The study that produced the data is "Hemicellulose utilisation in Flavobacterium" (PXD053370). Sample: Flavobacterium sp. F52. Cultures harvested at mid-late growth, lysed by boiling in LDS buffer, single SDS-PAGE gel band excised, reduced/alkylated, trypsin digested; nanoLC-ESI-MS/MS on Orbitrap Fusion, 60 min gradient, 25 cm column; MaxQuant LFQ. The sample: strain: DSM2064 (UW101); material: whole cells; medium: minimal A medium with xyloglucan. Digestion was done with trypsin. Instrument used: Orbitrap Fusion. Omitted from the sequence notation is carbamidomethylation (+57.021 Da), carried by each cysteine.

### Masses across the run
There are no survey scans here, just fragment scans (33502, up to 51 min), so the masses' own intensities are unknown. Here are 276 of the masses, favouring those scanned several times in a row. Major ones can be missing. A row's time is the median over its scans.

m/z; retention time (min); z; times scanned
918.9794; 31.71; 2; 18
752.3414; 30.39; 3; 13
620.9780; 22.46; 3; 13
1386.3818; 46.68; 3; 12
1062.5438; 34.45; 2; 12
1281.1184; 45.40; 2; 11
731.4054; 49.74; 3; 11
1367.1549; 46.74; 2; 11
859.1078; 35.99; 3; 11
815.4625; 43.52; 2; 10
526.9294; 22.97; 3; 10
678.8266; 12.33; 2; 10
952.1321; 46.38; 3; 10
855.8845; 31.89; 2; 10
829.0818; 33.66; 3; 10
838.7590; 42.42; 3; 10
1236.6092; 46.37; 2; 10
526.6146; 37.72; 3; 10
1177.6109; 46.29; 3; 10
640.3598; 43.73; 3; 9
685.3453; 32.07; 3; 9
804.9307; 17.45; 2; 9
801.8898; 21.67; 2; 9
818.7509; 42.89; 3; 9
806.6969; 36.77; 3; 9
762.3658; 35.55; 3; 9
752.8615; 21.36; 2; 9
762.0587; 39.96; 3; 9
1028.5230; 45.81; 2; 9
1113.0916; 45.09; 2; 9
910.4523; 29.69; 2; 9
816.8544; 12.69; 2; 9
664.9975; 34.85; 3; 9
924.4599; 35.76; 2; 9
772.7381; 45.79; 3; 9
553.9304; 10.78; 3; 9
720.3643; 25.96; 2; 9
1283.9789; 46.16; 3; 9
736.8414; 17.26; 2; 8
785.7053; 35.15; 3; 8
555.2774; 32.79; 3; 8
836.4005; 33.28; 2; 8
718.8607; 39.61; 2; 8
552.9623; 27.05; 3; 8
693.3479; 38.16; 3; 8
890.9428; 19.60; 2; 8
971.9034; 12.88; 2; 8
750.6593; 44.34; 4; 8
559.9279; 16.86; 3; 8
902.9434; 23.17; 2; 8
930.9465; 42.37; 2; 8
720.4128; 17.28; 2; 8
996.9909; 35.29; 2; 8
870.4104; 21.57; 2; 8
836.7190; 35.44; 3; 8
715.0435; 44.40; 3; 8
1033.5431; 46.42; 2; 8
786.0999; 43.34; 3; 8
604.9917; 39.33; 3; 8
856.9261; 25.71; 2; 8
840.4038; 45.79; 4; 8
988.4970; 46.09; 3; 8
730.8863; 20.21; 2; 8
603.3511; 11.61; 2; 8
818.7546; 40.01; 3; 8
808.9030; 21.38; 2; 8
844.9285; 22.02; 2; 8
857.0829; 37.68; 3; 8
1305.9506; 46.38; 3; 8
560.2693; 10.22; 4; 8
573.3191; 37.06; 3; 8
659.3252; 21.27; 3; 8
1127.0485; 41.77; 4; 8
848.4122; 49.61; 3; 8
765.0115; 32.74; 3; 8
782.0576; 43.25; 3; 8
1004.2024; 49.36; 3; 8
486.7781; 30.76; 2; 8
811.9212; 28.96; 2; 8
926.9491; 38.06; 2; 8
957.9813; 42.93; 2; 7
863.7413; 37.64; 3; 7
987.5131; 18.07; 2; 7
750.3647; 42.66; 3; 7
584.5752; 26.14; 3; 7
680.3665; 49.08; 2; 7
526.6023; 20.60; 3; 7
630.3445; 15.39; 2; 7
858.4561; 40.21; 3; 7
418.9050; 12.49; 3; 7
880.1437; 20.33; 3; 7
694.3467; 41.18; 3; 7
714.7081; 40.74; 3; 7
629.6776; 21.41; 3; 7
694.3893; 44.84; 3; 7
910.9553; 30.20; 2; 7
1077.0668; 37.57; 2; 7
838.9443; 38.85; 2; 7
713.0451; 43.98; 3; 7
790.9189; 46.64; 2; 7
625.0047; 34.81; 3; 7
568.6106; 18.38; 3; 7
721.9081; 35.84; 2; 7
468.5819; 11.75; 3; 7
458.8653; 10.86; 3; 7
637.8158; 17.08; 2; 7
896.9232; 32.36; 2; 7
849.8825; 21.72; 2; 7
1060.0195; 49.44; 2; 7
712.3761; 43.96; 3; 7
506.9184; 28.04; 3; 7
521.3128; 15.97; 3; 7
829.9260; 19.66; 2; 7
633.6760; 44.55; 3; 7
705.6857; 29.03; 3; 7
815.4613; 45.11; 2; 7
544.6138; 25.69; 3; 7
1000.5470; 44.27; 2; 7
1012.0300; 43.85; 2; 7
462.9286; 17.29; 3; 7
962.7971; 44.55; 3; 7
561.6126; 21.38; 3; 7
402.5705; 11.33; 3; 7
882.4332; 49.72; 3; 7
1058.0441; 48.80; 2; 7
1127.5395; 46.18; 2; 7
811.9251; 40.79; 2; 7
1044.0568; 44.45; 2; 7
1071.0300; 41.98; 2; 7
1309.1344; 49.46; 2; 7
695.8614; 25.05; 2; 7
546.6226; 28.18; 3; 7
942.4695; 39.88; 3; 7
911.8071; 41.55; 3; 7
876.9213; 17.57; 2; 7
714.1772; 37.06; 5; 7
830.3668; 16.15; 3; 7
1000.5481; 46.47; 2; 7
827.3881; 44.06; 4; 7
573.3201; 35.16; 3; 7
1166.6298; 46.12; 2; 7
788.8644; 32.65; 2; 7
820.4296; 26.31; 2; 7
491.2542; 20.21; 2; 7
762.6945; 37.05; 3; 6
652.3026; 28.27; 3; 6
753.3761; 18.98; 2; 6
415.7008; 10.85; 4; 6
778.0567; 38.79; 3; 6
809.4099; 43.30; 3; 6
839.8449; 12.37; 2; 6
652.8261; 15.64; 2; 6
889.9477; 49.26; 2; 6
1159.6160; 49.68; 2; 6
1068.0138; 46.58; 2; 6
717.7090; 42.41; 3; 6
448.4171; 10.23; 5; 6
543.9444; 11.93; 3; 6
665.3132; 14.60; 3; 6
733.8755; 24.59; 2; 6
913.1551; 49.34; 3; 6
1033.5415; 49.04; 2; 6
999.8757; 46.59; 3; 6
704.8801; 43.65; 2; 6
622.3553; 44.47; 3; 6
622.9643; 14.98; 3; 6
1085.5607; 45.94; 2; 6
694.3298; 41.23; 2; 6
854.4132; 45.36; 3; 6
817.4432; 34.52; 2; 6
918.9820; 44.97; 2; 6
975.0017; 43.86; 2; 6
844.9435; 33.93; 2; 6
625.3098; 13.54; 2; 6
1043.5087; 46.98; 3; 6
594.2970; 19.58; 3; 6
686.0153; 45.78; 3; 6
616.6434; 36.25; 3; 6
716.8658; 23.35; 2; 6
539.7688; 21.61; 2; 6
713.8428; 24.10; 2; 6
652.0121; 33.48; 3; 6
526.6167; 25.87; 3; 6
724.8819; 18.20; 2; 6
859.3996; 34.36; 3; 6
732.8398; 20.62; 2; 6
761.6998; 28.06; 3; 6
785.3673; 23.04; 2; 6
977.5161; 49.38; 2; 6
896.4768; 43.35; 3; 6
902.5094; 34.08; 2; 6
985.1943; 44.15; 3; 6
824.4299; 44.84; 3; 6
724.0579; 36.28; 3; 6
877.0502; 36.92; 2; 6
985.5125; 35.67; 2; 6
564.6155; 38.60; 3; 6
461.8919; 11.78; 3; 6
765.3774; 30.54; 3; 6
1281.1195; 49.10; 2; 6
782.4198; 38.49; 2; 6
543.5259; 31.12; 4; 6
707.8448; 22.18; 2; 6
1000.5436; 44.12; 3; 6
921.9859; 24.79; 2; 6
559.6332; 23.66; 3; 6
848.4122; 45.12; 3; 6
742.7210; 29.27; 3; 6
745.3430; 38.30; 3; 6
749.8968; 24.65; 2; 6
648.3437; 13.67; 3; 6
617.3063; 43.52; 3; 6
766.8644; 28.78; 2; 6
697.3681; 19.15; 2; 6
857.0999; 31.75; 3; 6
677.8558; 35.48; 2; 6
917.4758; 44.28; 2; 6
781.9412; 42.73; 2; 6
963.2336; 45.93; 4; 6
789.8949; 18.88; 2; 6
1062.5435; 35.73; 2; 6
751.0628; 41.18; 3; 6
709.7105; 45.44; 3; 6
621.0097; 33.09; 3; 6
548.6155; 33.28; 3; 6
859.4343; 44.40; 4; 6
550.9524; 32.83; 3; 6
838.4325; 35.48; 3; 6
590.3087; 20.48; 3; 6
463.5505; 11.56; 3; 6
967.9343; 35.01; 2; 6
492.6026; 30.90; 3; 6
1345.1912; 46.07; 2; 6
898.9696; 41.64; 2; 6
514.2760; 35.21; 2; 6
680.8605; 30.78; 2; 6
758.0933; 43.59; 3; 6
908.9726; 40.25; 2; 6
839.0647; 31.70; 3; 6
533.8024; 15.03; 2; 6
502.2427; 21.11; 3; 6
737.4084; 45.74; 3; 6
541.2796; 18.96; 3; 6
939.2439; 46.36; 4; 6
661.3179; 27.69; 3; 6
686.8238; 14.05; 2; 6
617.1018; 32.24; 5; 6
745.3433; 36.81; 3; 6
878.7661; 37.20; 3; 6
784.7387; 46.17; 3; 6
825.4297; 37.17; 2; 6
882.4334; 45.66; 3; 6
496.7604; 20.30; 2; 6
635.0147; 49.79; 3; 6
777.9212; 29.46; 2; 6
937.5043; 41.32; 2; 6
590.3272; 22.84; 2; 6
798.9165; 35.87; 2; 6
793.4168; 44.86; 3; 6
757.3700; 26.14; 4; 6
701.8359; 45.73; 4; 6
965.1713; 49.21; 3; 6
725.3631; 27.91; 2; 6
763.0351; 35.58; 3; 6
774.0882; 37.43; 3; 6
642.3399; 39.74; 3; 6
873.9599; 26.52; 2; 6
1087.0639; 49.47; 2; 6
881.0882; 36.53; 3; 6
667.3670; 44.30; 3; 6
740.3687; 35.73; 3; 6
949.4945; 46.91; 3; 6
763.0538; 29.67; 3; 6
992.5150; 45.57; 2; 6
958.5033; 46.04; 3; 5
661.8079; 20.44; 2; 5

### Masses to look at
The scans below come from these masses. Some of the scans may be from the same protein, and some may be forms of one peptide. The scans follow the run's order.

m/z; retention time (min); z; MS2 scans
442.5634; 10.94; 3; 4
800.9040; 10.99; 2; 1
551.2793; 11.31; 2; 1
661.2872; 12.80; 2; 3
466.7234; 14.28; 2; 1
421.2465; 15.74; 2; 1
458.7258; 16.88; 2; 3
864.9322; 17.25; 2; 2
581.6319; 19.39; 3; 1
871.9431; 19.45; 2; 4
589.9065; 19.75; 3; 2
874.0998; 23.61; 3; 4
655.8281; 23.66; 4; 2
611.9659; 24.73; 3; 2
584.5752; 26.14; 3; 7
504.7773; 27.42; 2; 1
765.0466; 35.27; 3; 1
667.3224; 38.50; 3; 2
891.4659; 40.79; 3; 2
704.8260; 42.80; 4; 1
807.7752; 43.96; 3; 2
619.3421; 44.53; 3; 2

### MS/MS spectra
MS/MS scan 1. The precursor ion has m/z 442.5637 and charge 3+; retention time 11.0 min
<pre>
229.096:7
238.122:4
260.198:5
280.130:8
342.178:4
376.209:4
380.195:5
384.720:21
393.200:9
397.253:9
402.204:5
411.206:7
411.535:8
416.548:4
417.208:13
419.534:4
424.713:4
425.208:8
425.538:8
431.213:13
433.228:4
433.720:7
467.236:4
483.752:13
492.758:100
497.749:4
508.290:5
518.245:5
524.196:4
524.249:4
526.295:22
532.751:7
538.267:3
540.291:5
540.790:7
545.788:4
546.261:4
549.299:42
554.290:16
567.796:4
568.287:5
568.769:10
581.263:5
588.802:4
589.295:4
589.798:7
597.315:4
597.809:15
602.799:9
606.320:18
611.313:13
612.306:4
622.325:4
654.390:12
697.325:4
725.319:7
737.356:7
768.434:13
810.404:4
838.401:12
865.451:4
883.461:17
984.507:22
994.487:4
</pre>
Matches:
1) NNITDNKEHLK, 99%
Annotated peaks: 260.198 (y2+); 342.178 (b3+); 376.209 (y6-NH3++); 384.720 (y6++); 397.253 (y3+); 425.208 (b4-H2O+); 433.228 (y7-H2O++); 433.720 (y7-NH3++); 483.752 (y8-H2O++); 492.758 (y8++); 508.290 (y4-H2O+); 526.295 (y4+); 540.291 (y9-H2O++); 540.790 (y9-NH3++); 549.299 (y9++); 597.315 (y10-H2O++); 597.809 (y10-NH3++); 606.320 (y10++); 654.390 (y5+); 768.434 (y6+); 865.451 (y7-H2O+); 883.461 (y7+); 984.507 (y8+)

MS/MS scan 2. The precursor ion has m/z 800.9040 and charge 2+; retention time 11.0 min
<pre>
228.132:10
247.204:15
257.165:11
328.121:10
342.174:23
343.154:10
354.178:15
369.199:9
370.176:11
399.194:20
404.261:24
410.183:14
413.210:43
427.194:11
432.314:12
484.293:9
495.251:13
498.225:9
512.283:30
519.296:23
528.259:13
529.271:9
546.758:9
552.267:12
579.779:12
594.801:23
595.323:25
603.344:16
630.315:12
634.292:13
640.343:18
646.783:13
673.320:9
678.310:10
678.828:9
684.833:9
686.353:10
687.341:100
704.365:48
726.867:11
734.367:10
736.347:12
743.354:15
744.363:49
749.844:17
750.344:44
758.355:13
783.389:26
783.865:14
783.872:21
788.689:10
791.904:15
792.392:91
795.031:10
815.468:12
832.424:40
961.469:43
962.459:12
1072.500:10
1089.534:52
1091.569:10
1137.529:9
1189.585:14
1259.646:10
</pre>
Matches:
1) LNNAVQEQGQDTKR, 99%
Annotated peaks: 228.132 (b2+); 342.174 (b3+); 404.261 (y3+); 413.210 (b4+); 495.251 (b5-NH3+); 512.283 (b5+); 519.296 (y4+); 594.801 (y10++); 630.315 (y11++); 640.343 (b6+); 678.828 (y12-NH3++); 686.353 (y6-H2O+); 687.341 (y12++); 704.365 (y6+); 744.363 (y13++); 791.904 (p-H2O++); 792.392 (p-NH3++); 832.424 (y7+); 961.469 (y8+); 1072.500 (y9-NH3+); 1089.534 (y9+); 1259.646 (y11+)

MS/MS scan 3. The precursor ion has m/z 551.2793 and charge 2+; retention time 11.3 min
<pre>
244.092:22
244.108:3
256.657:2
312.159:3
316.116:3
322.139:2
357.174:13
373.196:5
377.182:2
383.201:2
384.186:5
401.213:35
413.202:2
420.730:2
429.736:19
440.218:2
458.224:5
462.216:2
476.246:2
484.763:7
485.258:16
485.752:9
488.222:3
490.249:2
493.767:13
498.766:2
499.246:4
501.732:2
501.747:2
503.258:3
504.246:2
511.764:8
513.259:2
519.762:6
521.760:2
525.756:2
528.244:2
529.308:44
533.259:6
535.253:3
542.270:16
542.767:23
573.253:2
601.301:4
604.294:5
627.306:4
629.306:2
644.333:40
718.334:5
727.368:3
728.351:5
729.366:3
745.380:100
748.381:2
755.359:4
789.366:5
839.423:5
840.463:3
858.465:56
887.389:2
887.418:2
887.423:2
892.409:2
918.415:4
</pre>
Matches:
1) DQLTDKPER, 99%
Annotated peaks: 244.092 (b2+); 357.174 (b3+); 373.196 (y6++); 383.201 (y3-H2O+); 384.186 (y3-NH3+); 401.213 (y3+); 420.730 (y7-H2O++); 429.736 (y7++); 440.218 (b4-H2O+); 458.224 (b4+); 484.763 (y8-H2O++); 485.258 (y8-NH3++); 493.767 (y8++); 529.308 (y4+); 542.270 (p-H2O++); 542.767 (p-NH3++); 573.253 (b5+); 627.306 (y5-NH3+); 644.333 (y5+); 727.368 (y6-H2O+); 728.351 (y6-NH3+); 745.380 (y6+); 840.463 (y7-H2O+); 858.465 (y7+)

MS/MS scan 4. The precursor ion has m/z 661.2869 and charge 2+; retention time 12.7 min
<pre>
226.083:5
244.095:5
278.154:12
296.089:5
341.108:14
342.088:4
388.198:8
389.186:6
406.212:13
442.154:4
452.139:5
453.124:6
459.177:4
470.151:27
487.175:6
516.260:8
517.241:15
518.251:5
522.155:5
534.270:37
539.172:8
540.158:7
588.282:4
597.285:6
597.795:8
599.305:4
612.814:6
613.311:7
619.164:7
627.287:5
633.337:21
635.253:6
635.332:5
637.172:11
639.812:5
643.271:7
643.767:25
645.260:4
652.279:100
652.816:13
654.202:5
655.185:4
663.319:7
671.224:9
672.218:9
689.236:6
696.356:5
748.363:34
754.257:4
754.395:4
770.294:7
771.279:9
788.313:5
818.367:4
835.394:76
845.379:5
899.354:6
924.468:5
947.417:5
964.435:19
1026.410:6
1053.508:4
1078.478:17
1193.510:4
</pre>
Matches:
1) QDNESDVQQMK, 99%
Annotated peaks: 226.083 (b2-H2O+); 244.095 (b2+); 278.154 (y2+); 341.108 (b3-NH3+); 388.198 (y3-H2O+); 389.186 (y3-NH3+); 406.212 (y3+); 470.151 (b4-NH3+); 487.175 (b4+); 516.260 (y4-H2O+); 517.241 (y4-NH3+); 534.270 (y4+); 633.337 (y5+); 652.279 (p-H2O++); 671.224 (b6-H2O+); 672.218 (b6-NH3+); 689.236 (b6+); 748.363 (y6+); 770.294 (b7-H2O+); 771.279 (b7-NH3+); 788.313 (b7+); 818.367 (y7-NH3+); 835.394 (y7+); 947.417 (y8-NH3+); 964.435 (y8+); 1026.410 (b9-H2O+); 1078.478 (y9+); 1193.510 (y10+)

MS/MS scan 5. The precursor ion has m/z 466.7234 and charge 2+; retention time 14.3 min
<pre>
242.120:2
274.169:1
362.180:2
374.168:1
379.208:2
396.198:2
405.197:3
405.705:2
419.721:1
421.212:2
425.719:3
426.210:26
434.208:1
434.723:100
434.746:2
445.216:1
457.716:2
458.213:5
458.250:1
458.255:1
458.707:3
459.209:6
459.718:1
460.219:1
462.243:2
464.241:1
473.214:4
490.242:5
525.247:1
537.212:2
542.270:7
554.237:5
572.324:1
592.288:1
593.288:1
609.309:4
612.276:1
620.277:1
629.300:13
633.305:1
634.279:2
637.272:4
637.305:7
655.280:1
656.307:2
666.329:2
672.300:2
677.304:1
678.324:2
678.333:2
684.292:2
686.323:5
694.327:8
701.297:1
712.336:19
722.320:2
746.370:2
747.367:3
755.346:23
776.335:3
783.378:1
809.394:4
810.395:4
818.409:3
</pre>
Matches:
1) RM[Oxidation]SYFGR, 90%
Annotated peaks: 362.180 (y3-NH3+); 379.208 (y3+); 434.723 (p-CH4SO++); 457.716 (p-H2O++); 458.213 (p-NH3++); 525.247 (y4-NH3+); 537.212 (b4-NH3+); 542.270 (y4+); 554.237 (b4+); 612.276 (y5-NH3+); 629.300 (y5+); 637.305 (b5-CH4SO+); 694.327 (b6-CH4SO+); 701.297 (b5+); 712.336 (y6-CH4SO+); 776.335 (y6+)

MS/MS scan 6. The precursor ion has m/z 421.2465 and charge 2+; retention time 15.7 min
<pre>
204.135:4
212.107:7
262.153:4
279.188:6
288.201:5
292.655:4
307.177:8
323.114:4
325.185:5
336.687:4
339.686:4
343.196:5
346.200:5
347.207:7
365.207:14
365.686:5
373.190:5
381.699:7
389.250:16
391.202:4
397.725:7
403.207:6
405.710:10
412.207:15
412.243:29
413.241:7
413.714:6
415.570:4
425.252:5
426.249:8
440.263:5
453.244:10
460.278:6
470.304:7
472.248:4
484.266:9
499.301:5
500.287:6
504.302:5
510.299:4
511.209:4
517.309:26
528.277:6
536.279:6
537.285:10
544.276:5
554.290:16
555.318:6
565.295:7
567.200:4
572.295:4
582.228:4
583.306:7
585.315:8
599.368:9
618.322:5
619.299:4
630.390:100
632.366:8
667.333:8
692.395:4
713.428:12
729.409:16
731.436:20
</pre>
Matches:
1) LNPQTIR, 70%
2) anything else, 30%
Annotated peaks: 288.201 (y2+); 307.177 (b3-H2O+); 325.185 (b3+); 343.196 (internal QTI); 389.250 (y3+); 412.243 (p-H2O++); 453.244 (b4+); 499.301 (y4-H2O+); 500.287 (y4-NH3+); 517.309 (y4+); 536.279 (b5-H2O+); 554.290 (b5+)

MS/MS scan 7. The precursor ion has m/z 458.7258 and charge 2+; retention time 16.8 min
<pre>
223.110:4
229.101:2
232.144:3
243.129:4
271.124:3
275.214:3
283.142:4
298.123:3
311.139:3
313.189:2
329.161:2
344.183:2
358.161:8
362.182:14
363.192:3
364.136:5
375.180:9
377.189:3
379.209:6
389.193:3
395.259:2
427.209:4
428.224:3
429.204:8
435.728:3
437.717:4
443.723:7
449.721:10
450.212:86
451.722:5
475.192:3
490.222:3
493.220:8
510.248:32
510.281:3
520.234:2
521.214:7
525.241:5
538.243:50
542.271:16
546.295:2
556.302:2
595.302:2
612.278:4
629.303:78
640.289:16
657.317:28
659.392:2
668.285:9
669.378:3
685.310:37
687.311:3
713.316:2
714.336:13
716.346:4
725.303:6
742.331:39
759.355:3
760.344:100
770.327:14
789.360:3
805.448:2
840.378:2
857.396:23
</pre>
Relative to scan 5, this peptide measures about 16.00 Da lighter. Recurring here: that scan's y3+, y4+ and y5+. Shifted by that mass: that scan's b4+ to 538.243, b5+ to 685.310, y6+ to 760.344.
Matches:
1) RMSYFGR, 99%
Annotated peaks: 271.124 (b2-NH3+); 283.142 (internal YF-CO); 311.139 (internal YF); 362.182 (y3-NH3+); 375.180 (b3+); 379.209 (y3+); 449.721 (p-H2O++); 450.212 (p-NH3++); 510.248 (a4+); 520.234 (b4-H2O+); 521.214 (b4-NH3+); 525.241 (y4-NH3+); 538.243 (b4+); 542.271 (y4+); 612.278 (y5-NH3+); 629.303 (y5+); 657.317 (a5+); 668.285 (b5-NH3+); 685.310 (b5+); 714.336 (a6+); 725.303 (b6-NH3+); 742.331 (b6+); 760.344 (y6+)

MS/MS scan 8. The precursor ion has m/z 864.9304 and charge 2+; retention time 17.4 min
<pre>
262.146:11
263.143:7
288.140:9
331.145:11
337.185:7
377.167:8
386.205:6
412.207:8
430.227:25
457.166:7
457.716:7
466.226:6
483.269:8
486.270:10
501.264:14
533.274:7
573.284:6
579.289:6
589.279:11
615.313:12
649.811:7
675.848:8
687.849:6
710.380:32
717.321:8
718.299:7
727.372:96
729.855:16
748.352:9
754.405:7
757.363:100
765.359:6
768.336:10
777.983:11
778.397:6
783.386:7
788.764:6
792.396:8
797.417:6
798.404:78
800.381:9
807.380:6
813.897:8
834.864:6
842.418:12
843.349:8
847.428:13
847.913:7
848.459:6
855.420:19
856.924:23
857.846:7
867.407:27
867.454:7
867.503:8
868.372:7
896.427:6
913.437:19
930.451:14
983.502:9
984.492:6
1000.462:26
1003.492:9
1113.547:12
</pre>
Matches: not identified
A peptide near this m/z would explain some peaks: TIGGTANLSDAPPRDDK, 2+, precursor 864.43. Ions: 377.167 (y3+); 430.227 (b5+); 501.264 (b6+); 615.313 (b7+); 727.372 (y6+); 913.437 (y8+); 930.451 (b10+); 1113.547 (y10+)

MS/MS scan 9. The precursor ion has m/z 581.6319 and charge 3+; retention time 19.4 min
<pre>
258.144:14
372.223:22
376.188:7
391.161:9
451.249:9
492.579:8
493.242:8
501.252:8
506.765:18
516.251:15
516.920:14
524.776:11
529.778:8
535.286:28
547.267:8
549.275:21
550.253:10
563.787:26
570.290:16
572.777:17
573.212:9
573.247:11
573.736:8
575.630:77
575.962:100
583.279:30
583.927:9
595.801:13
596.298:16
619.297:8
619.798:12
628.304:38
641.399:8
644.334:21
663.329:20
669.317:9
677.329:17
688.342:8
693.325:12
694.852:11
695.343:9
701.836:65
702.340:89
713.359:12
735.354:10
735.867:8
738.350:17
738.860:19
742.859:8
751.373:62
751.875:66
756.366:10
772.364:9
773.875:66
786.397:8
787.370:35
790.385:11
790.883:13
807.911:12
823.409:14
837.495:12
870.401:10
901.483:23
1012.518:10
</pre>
Matches:
1) QLVFENPKHDYPQK, 99%
Annotated peaks: 258.144 (y2-NH3+); 372.223 (y3+); 376.188 (internal VFE); 391.161 (internal FEN); 501.252 (y12+++); 506.765 (y8++); 535.286 (y4+); 563.787 (y9++); 575.630 (p-H2O+++); 575.962 (p-NH3+++); 595.801 (b10-H2O++); 596.298 (b10-H2O++ isotope); 619.297 (y10-H2O++); 619.798 (y10-H2O++ isotope); 628.304 (y10++); 677.329 (b11-H2O++); 693.325 (y11-NH3++); 701.836 (y11++); 702.340 (y11++ isotope); 713.359 (b6-H2O+); 738.350 (internal PKHDYP); 742.859 (y12-NH3++); 751.373 (y12++); 751.875 (y12++ isotope); 787.370 (y6+); 790.385 (b13-NH3++); 790.883 (b13-NH3++ isotope); 807.911 (y13++); 1012.518 (y8+)

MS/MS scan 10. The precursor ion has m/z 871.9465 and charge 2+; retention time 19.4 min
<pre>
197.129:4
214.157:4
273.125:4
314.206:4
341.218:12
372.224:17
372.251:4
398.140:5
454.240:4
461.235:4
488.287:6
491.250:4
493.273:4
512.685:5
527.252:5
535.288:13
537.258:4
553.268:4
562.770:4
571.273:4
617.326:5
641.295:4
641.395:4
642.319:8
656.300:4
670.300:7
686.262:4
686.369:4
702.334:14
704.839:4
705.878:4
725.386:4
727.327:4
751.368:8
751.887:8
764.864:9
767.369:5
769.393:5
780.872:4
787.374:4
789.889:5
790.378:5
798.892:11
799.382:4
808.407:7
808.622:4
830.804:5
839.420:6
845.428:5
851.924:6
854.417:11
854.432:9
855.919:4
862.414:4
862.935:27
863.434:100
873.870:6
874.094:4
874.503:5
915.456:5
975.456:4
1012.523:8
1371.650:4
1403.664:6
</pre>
Same neutral mass as scan 9, at another charge and at about the same time. The peaks in common include scan 9's y3+, y4+, y6+, y8+ and y12++.
Matches:
1) QLVFENPKHDYPQK, 99%
Annotated peaks: 214.157 (a2+); 341.218 (b3+); 372.224 (y3+); 488.287 (b4+); 535.288 (y4+); 617.326 (b5+); 751.368 (y12++); 787.374 (y6+); 789.889 (b13-H2O++); 790.378 (b13-NH3++); 798.892 (b13++); 862.935 (p-H2O++); 863.434 (p-NH3++); 915.456 (y7+); 1012.523 (y8+); 1371.650 (b11+)

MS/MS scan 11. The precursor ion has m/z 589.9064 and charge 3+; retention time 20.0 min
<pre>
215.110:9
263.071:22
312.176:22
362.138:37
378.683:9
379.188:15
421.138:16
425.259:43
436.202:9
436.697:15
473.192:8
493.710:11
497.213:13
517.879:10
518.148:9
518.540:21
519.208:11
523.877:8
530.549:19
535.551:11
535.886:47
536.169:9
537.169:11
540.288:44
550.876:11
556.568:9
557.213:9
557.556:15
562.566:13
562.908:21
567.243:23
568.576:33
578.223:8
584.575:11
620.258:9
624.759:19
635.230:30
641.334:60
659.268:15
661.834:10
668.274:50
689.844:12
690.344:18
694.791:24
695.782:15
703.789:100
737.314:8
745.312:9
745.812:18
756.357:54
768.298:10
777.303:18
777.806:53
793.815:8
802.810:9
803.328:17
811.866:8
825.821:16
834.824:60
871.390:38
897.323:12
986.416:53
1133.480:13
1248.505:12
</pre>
Matches:
1) VDM[Oxidation]ASDFDDDTDIHR, 99%
Annotated peaks: 312.176 (y2+); 362.138 (b3+); 378.683 (y6++); 421.138 (internal DM[Oxidation]AS); 425.259 (y3+); 436.202 (y7++); 493.710 (y8++); 518.540 (y13+++); 540.288 (y4+); 567.243 (y9++); 568.576 (p-CH4SO+++); 624.759 (y10++); 635.230 (b6+); 641.334 (y5+); 659.268 (y11-H2O++); 668.274 (y11++); 694.791 (y12-H2O++); 703.789 (y12++); 745.312 (y13-CH4SO++); 756.357 (y6+); 768.298 (y13-H2O++); 777.303 (y13++); 825.821 (y14-H2O++); 834.824 (y14++); 871.390 (y7+); 897.323 (b8+); 986.416 (y8+); 1133.480 (y9+); 1248.505 (y10+)

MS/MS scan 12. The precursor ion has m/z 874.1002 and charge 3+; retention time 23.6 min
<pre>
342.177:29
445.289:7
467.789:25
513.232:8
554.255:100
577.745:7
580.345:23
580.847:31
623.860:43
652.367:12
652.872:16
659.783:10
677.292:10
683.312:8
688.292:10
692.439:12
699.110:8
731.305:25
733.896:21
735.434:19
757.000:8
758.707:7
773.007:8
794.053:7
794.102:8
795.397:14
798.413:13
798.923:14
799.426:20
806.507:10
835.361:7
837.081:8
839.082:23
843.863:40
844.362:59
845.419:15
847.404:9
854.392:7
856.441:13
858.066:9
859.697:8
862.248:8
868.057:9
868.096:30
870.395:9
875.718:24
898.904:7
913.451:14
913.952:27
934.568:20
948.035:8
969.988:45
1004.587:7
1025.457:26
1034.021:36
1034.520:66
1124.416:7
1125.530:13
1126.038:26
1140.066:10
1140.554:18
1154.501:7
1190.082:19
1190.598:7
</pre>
Matches:
1) IEKPKPIQPQSGYEDDIQPDVHS, 99%
Annotated peaks: 342.177 (y3+); 467.789 (b8++); 513.232 (y9++); 554.255 (y5+); 577.745 (y10++); 580.345 (b10++); 580.847 (b10++ isotope); 623.860 (b11++); 652.367 (b12++); 652.872 (b12++ isotope); 731.305 (y13++); 733.896 (b13++); 795.397 (y7+); 798.413 (b14++); 806.507 (b7+); 835.361 (y15-NH3++); 843.863 (y15++); 844.362 (y15++ isotope); 868.096 (p-H2O+++); 898.904 (y16-H2O++); 913.451 (b16++); 913.952 (b16++ isotope); 934.568 (b8+); 969.988 (b17++); 1025.457 (y9+); 1034.021 (b18++); 1034.520 (b18++ isotope); 1125.530 (y20++); 1126.038 (y20++ isotope); 1140.066 (b20++); 1154.501 (y10+)

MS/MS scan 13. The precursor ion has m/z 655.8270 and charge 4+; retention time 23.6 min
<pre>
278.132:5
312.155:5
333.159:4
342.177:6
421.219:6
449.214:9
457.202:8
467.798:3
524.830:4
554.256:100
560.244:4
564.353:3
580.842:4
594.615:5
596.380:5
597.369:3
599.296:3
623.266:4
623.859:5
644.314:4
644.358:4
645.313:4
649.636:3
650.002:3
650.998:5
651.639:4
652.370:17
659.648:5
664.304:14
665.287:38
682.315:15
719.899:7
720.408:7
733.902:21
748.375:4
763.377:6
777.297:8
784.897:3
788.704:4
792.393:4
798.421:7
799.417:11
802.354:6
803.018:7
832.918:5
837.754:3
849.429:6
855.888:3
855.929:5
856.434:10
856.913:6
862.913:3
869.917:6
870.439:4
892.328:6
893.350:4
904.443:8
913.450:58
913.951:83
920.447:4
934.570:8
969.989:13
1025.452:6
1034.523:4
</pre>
The same neutral mass as scan 12, at another charge and at about the same time. Recurring here: scan 12's b12++, b13++, b14++, b16++, b17++, y3+, y5+ and y9+.
Matches:
1) IEKPKPIQPQSGYEDDIQPDVHS, 99%
Annotated peaks: 312.155 (internal PDV); 342.177 (y3+); 449.214 (internal PDVH); 457.202 (y4+); 554.256 (y5+); 564.353 (internal PKPIQ); 596.380 (b5+); 623.859 (b11++); 652.370 (b12++); 664.304 (y6-H2O+); 665.287 (y6-NH3+); 682.315 (y6+); 733.902 (b13++); 798.421 (b14++); 855.929 (b15++); 856.434 (b15++ isotope); 904.443 (b16-H2O++); 913.450 (b16++); 913.951 (b16++ isotope); 934.570 (b8+); 969.989 (b17++); 1025.452 (y9+)

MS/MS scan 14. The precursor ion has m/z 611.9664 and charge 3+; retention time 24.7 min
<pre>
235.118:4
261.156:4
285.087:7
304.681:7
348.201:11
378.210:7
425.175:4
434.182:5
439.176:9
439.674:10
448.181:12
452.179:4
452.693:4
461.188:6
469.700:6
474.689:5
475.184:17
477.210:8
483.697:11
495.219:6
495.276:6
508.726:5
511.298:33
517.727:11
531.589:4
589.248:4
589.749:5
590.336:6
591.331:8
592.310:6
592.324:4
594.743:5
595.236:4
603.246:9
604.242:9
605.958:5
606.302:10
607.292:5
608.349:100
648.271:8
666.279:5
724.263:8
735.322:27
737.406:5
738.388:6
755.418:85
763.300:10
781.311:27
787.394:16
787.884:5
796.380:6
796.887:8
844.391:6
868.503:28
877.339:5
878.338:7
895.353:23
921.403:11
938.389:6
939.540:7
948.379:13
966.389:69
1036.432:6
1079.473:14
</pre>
Matches:
1) EIDHGNDNAIFPHINK, 99%
Annotated peaks: 235.118 (internal PH); 261.156 (y2+); 304.681 (y5++); 348.201 (internal PHI); 378.210 (y6++); 439.176 (b8-H2O++); 448.181 (b8++); 474.689 (b9-H2O++); 475.184 (b9-NH3++); 477.210 (b4-H2O+); 483.697 (b9++); 495.219 (b4+); 511.298 (y4+); 591.331 (y5-NH3+); 605.958 (p-H2O+++); 608.349 (y5+); 648.271 (b6-H2O+); 666.279 (b6+); 738.388 (y6-NH3+); 755.418 (y6+); 763.300 (b7-H2O+); 781.311 (b7+); 796.380 (y14++); 796.887 (y14++ isotope); 844.391 (b15++); 868.503 (y7+); 877.339 (b8-H2O+); 895.353 (b8+); 938.389 (a9+); 939.540 (y8+); 948.379 (b9-H2O+); 966.389 (b9+); 1079.473 (b10+)

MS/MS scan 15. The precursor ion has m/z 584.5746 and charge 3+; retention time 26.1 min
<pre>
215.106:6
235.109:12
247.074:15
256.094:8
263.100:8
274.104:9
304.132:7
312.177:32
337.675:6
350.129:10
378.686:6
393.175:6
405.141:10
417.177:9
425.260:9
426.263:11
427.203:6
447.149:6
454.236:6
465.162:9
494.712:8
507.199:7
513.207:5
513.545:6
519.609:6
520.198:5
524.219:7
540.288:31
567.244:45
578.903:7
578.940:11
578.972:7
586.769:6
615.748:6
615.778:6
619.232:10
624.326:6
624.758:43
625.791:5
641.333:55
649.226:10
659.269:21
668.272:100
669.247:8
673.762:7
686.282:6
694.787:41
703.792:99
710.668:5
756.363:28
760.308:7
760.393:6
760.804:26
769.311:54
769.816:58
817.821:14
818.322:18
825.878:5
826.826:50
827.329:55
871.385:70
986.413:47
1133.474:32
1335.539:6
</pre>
Compared with scan 11, this peptide measures about 16.00 Da lighter. The peaks in common include that scan's y6++, y7+, y8+, y9+, y9++, y10++, y11++ and y12++. Shifted by that mass, divided by the ion's charge: that scan's b6+ to 619.232, y13++ to 769.311, y13+++ to 513.207, y14++ to 826.826.
Matches:
1) VDMASDFDDDTDIHR, 99%
Annotated peaks: 235.109 (internal DF-CO); 247.074 (internal DM); 256.094 (internal ASD-H2O); 263.100 (internal DF); 274.104 (internal ASD); 312.177 (y2+); 378.686 (y6++); 405.141 (internal DMAS); 417.177 (b4+); 425.260 (y3+); 465.162 (internal SDFD); 513.207 (y13+++); 513.545 (y13+++ isotope); 540.288 (y4+); 567.244 (y9++); 578.903 (p-NH3+++); 615.748 (y10-H2O++); 619.232 (b6+); 624.758 (y10++); 641.333 (y5+); 659.269 (y11-H2O++); 668.272 (y11++); 694.787 (y12-H2O++); 703.792 (y12++); 756.363 (y6+); 760.308 (y13-H2O++); 760.804 (y13-NH3++); 769.311 (y13++); 769.816 (y13++ isotope); 817.821 (y14-H2O++); 818.322 (y14-H2O++ isotope); 826.826 (y14++); 827.329 (y14++ isotope); 871.385 (y7+); 986.413 (y8+); 1133.474 (y9+); 1335.539 (y11+)

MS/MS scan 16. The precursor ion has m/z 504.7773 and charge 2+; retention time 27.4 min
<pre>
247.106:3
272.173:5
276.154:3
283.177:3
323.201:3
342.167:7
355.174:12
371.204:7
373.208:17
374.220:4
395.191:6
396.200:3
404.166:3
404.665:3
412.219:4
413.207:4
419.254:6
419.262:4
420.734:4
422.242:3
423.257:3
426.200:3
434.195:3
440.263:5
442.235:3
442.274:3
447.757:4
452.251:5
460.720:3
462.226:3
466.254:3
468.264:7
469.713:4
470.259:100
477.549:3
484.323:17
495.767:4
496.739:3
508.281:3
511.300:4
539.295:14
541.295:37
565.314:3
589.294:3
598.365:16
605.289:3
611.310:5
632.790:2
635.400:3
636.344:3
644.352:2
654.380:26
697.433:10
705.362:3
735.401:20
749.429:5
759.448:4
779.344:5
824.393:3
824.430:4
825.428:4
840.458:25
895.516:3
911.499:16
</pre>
Matches:
1) PAWLAPPEK, 99%
Annotated peaks: 276.154 (y2+); 355.174 (b3+); 371.204 (internal AWL); 373.208 (y3+); 395.191 (internal APPE); 412.219 (y7-NH3++); 420.734 (y7++); 440.263 (a4+); 452.251 (y4-H2O+); 468.264 (b4+); 470.259 (y4+); 495.767 (p-H2O++); 511.300 (a5+); 539.295 (b5+); 541.295 (y5+); 636.344 (b6+); 654.380 (y6+); 840.458 (y7+); 911.499 (y8+)

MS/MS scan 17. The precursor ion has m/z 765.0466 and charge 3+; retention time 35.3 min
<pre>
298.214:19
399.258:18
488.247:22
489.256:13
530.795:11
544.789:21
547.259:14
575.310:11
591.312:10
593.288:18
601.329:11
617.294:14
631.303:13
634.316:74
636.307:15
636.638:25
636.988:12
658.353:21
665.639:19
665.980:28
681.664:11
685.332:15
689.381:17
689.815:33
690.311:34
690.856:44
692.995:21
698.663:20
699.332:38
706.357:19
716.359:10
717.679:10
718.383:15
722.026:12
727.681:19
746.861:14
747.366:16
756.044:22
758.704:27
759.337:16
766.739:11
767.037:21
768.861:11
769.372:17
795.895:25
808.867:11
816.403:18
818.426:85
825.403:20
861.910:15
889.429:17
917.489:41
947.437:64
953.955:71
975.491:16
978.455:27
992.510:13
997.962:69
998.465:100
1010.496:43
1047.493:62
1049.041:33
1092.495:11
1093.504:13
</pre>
Matches: no peptide assigned

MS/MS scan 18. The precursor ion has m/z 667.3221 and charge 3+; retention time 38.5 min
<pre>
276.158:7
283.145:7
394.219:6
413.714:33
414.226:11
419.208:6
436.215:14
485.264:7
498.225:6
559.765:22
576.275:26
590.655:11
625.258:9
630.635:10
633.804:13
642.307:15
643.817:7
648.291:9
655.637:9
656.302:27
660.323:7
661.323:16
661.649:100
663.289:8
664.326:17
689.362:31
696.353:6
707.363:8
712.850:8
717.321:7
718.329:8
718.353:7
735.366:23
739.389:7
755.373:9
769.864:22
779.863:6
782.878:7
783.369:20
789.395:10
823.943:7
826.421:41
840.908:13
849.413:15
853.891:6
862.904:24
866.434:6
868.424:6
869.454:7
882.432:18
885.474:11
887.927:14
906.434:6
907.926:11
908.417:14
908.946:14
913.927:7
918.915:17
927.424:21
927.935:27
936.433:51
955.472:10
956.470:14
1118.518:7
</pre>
Matches:
1) KGSYIDAFYEHINWEK, 99%
Annotated peaks: 276.158 (y2+); 413.714 (y6++); 436.215 (b4+); 559.765 (y8++); 576.275 (y4+); 656.302 (b11++); 661.323 (p-H2O+++); 661.649 (p-NH3+++); 664.326 (b6+); 689.362 (y5+); 712.850 (b12++); 717.321 (y11-H2O++); 718.329 (b7-NH3+); 735.366 (b7+); 769.864 (b13++); 782.878 (y12++); 826.421 (y6+); 853.891 (b14-H2O++); 862.904 (b14++); 882.432 (b8+); 907.926 (y14++); 918.915 (b15-NH3++); 927.424 (b15++); 927.935 (y15-NH3++); 936.433 (y15++); 955.472 (y7+); 1118.518 (y8+)

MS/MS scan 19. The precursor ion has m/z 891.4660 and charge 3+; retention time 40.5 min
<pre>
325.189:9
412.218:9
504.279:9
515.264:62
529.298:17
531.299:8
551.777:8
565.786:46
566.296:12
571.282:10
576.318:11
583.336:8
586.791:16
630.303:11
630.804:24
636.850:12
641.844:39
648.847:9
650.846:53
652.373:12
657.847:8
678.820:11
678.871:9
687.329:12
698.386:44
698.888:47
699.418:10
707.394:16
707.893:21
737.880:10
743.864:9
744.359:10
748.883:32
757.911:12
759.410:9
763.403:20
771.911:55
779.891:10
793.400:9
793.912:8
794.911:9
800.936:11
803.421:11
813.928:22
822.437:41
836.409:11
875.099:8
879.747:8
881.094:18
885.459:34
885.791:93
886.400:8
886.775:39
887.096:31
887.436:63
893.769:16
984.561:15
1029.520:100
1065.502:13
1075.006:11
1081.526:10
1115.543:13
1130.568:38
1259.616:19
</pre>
Matches:
1) KVMVGAIDVATNTIETPEEVADTLR, 90%
Annotated peaks: 504.279 (y4+); 515.264 (y9++); 565.786 (y10++); 630.303 (y11++); 641.844 (b13-H2O++); 650.846 (b13++); 698.386 (b14-H2O++); 698.888 (b14-NH3++); 699.418 (b7+); 707.394 (b14++); 707.893 (b14++ isotope); 763.403 (b15-NH3++); 771.911 (b15++); 803.421 (y7+); 813.928 (b16-NH3++); 822.437 (b16++); 836.409 (y15-NH3++); 885.459 (p-H2O+++); 885.791 (p-NH3+++); 984.561 (b10+); 1029.520 (y9+); 1130.568 (y10+); 1259.616 (y11+)

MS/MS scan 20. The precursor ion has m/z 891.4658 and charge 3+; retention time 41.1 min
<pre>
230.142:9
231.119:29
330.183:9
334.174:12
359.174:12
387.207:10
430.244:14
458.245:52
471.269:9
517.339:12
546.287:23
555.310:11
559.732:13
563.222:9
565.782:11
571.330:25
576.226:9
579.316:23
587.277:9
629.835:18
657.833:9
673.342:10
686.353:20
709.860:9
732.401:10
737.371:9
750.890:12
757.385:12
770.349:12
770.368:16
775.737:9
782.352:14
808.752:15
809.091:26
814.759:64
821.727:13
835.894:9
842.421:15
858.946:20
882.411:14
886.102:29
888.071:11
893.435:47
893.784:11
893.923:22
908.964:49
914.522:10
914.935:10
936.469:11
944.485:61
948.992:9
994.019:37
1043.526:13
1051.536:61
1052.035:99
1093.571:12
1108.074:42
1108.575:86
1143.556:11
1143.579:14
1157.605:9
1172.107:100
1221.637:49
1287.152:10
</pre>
Matches:
1) VMVGAIDVATNTIETPEEVADTLRK, 99%
Annotated peaks: 231.119 (b2+); 330.183 (b3+); 359.174 (internal MVGA); 387.207 (b4+); 458.245 (b5+); 517.339 (y4+); 571.330 (b6+); 579.316 (y10++); 629.835 (y11++); 686.353 (b7+); 750.890 (y13++); 814.759 (y23+++); 908.964 (y16++); 944.485 (y17++); 994.019 (y18++); 1043.526 (y9-NH3+); 1051.536 (y19++); 1052.035 (y19++ isotope); 1108.074 (y20++); 1108.575 (y20++ isotope); 1143.579 (y21++); 1157.605 (y10+); 1172.107 (y22++); 1221.637 (y23++); 1287.152 (y24++)

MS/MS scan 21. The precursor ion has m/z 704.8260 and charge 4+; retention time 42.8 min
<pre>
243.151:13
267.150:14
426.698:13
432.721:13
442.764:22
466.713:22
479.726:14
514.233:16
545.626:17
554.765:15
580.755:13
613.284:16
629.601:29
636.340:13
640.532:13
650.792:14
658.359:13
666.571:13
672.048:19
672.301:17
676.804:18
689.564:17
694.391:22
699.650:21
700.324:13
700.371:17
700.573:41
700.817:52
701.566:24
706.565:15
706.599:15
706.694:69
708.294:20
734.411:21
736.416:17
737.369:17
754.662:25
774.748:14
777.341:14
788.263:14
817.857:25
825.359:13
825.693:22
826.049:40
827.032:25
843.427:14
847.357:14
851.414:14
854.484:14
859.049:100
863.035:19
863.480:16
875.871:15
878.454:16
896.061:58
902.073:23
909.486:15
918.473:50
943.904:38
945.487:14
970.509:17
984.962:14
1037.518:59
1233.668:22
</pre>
Matches: unknown

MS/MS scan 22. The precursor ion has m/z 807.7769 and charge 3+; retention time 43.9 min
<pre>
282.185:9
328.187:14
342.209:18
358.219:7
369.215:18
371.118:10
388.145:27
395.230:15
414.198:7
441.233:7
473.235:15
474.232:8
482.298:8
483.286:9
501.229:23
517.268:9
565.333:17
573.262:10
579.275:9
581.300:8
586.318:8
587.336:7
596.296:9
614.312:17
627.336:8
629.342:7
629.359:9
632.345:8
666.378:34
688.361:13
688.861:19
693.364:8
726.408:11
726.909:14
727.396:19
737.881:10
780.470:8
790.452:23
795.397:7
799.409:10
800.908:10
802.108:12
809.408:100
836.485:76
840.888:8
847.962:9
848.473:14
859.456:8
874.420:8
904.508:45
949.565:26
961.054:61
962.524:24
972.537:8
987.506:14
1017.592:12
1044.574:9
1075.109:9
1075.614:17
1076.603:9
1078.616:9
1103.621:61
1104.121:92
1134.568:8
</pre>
Matches:
1) SQGDIILDKPLYELGITGIFTK, 99%
Annotated peaks: 371.118 (b4-NH3+); 388.145 (b4+); 395.230 (y3+); 414.198 (internal QGDI); 473.235 (a5+); 501.229 (b5+); 565.333 (y5+); 586.318 (a6+); 596.296 (b6-H2O+); 614.312 (b6+); 666.378 (y6+); 726.408 (y13++); 726.909 (y13++ isotope); 727.396 (b7+); 790.452 (y14++); 802.108 (p-NH3+++); 836.485 (y8+); 847.962 (y15++); 904.508 (y16++); 949.565 (y9+); 961.054 (y17++); 1017.592 (y18++); 1075.109 (y19++); 1075.614 (y19++ isotope); 1078.616 (y10+); 1103.621 (y20++); 1104.121 (y20++ isotope)

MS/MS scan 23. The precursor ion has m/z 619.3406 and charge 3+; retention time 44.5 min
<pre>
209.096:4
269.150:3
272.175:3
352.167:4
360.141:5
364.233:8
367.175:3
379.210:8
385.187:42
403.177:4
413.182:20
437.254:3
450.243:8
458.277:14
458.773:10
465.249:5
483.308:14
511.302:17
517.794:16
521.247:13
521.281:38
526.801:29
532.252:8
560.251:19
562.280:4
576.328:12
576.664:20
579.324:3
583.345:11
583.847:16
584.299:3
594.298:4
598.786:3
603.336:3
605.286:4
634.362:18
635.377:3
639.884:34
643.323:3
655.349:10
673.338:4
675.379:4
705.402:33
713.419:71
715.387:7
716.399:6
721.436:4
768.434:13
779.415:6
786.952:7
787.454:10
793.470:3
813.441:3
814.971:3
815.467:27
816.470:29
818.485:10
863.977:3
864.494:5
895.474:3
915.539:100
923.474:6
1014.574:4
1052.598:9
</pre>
Matches:
1) EPGFFLLHPLAIAAFGR, 99%
Annotated peaks: 364.233 (internal LLH); 379.210 (y3+); 413.182 (b4-H2O+); 450.243 (y4+); 458.277 (y9++); 465.249 (internal GFFL); 511.302 (internal FLLH); 521.281 (y5+); 526.801 (y10++); 560.251 (b5-H2O+); 576.328 (y16+++); 576.664 (y16+++ isotope); 583.345 (y11++); 583.847 (y11++ isotope); 634.362 (y6+); 639.884 (y12++); 673.338 (b6-H2O+); 675.379 (internal PGFFLL); 705.402 (y7+); 713.419 (y13++); 786.952 (y14++); 787.454 (y14++ isotope); 815.467 (y15++); 818.485 (y8+); 863.977 (y16++); 915.539 (y9+); 923.474 (b8-H2O+); 1052.598 (y10+)

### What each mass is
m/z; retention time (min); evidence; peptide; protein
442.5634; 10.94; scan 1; NNITDNKEHLK; purH
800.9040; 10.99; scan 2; LNNAVQEQGQDTKR; -
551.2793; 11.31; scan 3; DQLTDKPER; era
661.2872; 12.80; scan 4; QDNESDVQQMK; purH
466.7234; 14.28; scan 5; RM[Oxidation]SYFGR; -
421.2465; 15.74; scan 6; LNPQTIR (uncertain); -
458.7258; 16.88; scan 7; RMSYFGR; -
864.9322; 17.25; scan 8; not assigned; -
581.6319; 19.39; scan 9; QLVFENPKHDYPQK; -
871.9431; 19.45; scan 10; QLVFENPKHDYPQK; -
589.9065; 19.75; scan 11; VDM[Oxidation]ASDFDDDTDIHR; -
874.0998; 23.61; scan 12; IEKPKPIQPQSGYEDDIQPDVHS; -
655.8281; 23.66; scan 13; IEKPKPIQPQSGYEDDIQPDVHS; -
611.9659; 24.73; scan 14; EIDHGNDNAIFPHINK; -
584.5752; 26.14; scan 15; VDMASDFDDDTDIHR; -
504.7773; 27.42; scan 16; PAWLAPPEK; 5-methyltetrahydropteroyltriglutamate--homocysteine methyltransferase (A0ABY0LU14)
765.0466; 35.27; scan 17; not assigned; -
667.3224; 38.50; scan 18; KGSYIDAFYEHINWEK; -
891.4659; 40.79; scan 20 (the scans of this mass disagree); VMVGAIDVATNTIETPEEVADTLRK; 5-methyltetrahydropteroyltriglutamate--homocysteine methyltransferase (A0ABY0LU14)
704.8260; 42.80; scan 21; not assigned; -
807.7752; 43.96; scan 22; SQGDIILDKPLYELGITGIFTK; hemC
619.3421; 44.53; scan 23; EPGFFLLHPLAIAAFGR; -

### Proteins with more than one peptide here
- Scans 1 and 4: 2 peptides of Bifunctional purine biosynthesis protein PurH (purH, A0A444W3M2, Flavobacterium anhuiense). These scans cover residues 83-93 and 371-381 of its 508 residues.
- Scans 16, 19 and 20: 3 peptides of 5-methyltetrahydropteroyltriglutamate--homocysteine methyltransferase (SAMN02927916_2785, A0ABY0LU14, Flavobacterium anhuiense). These scans cover residues 17-25 and 272-297 of its 357 residues.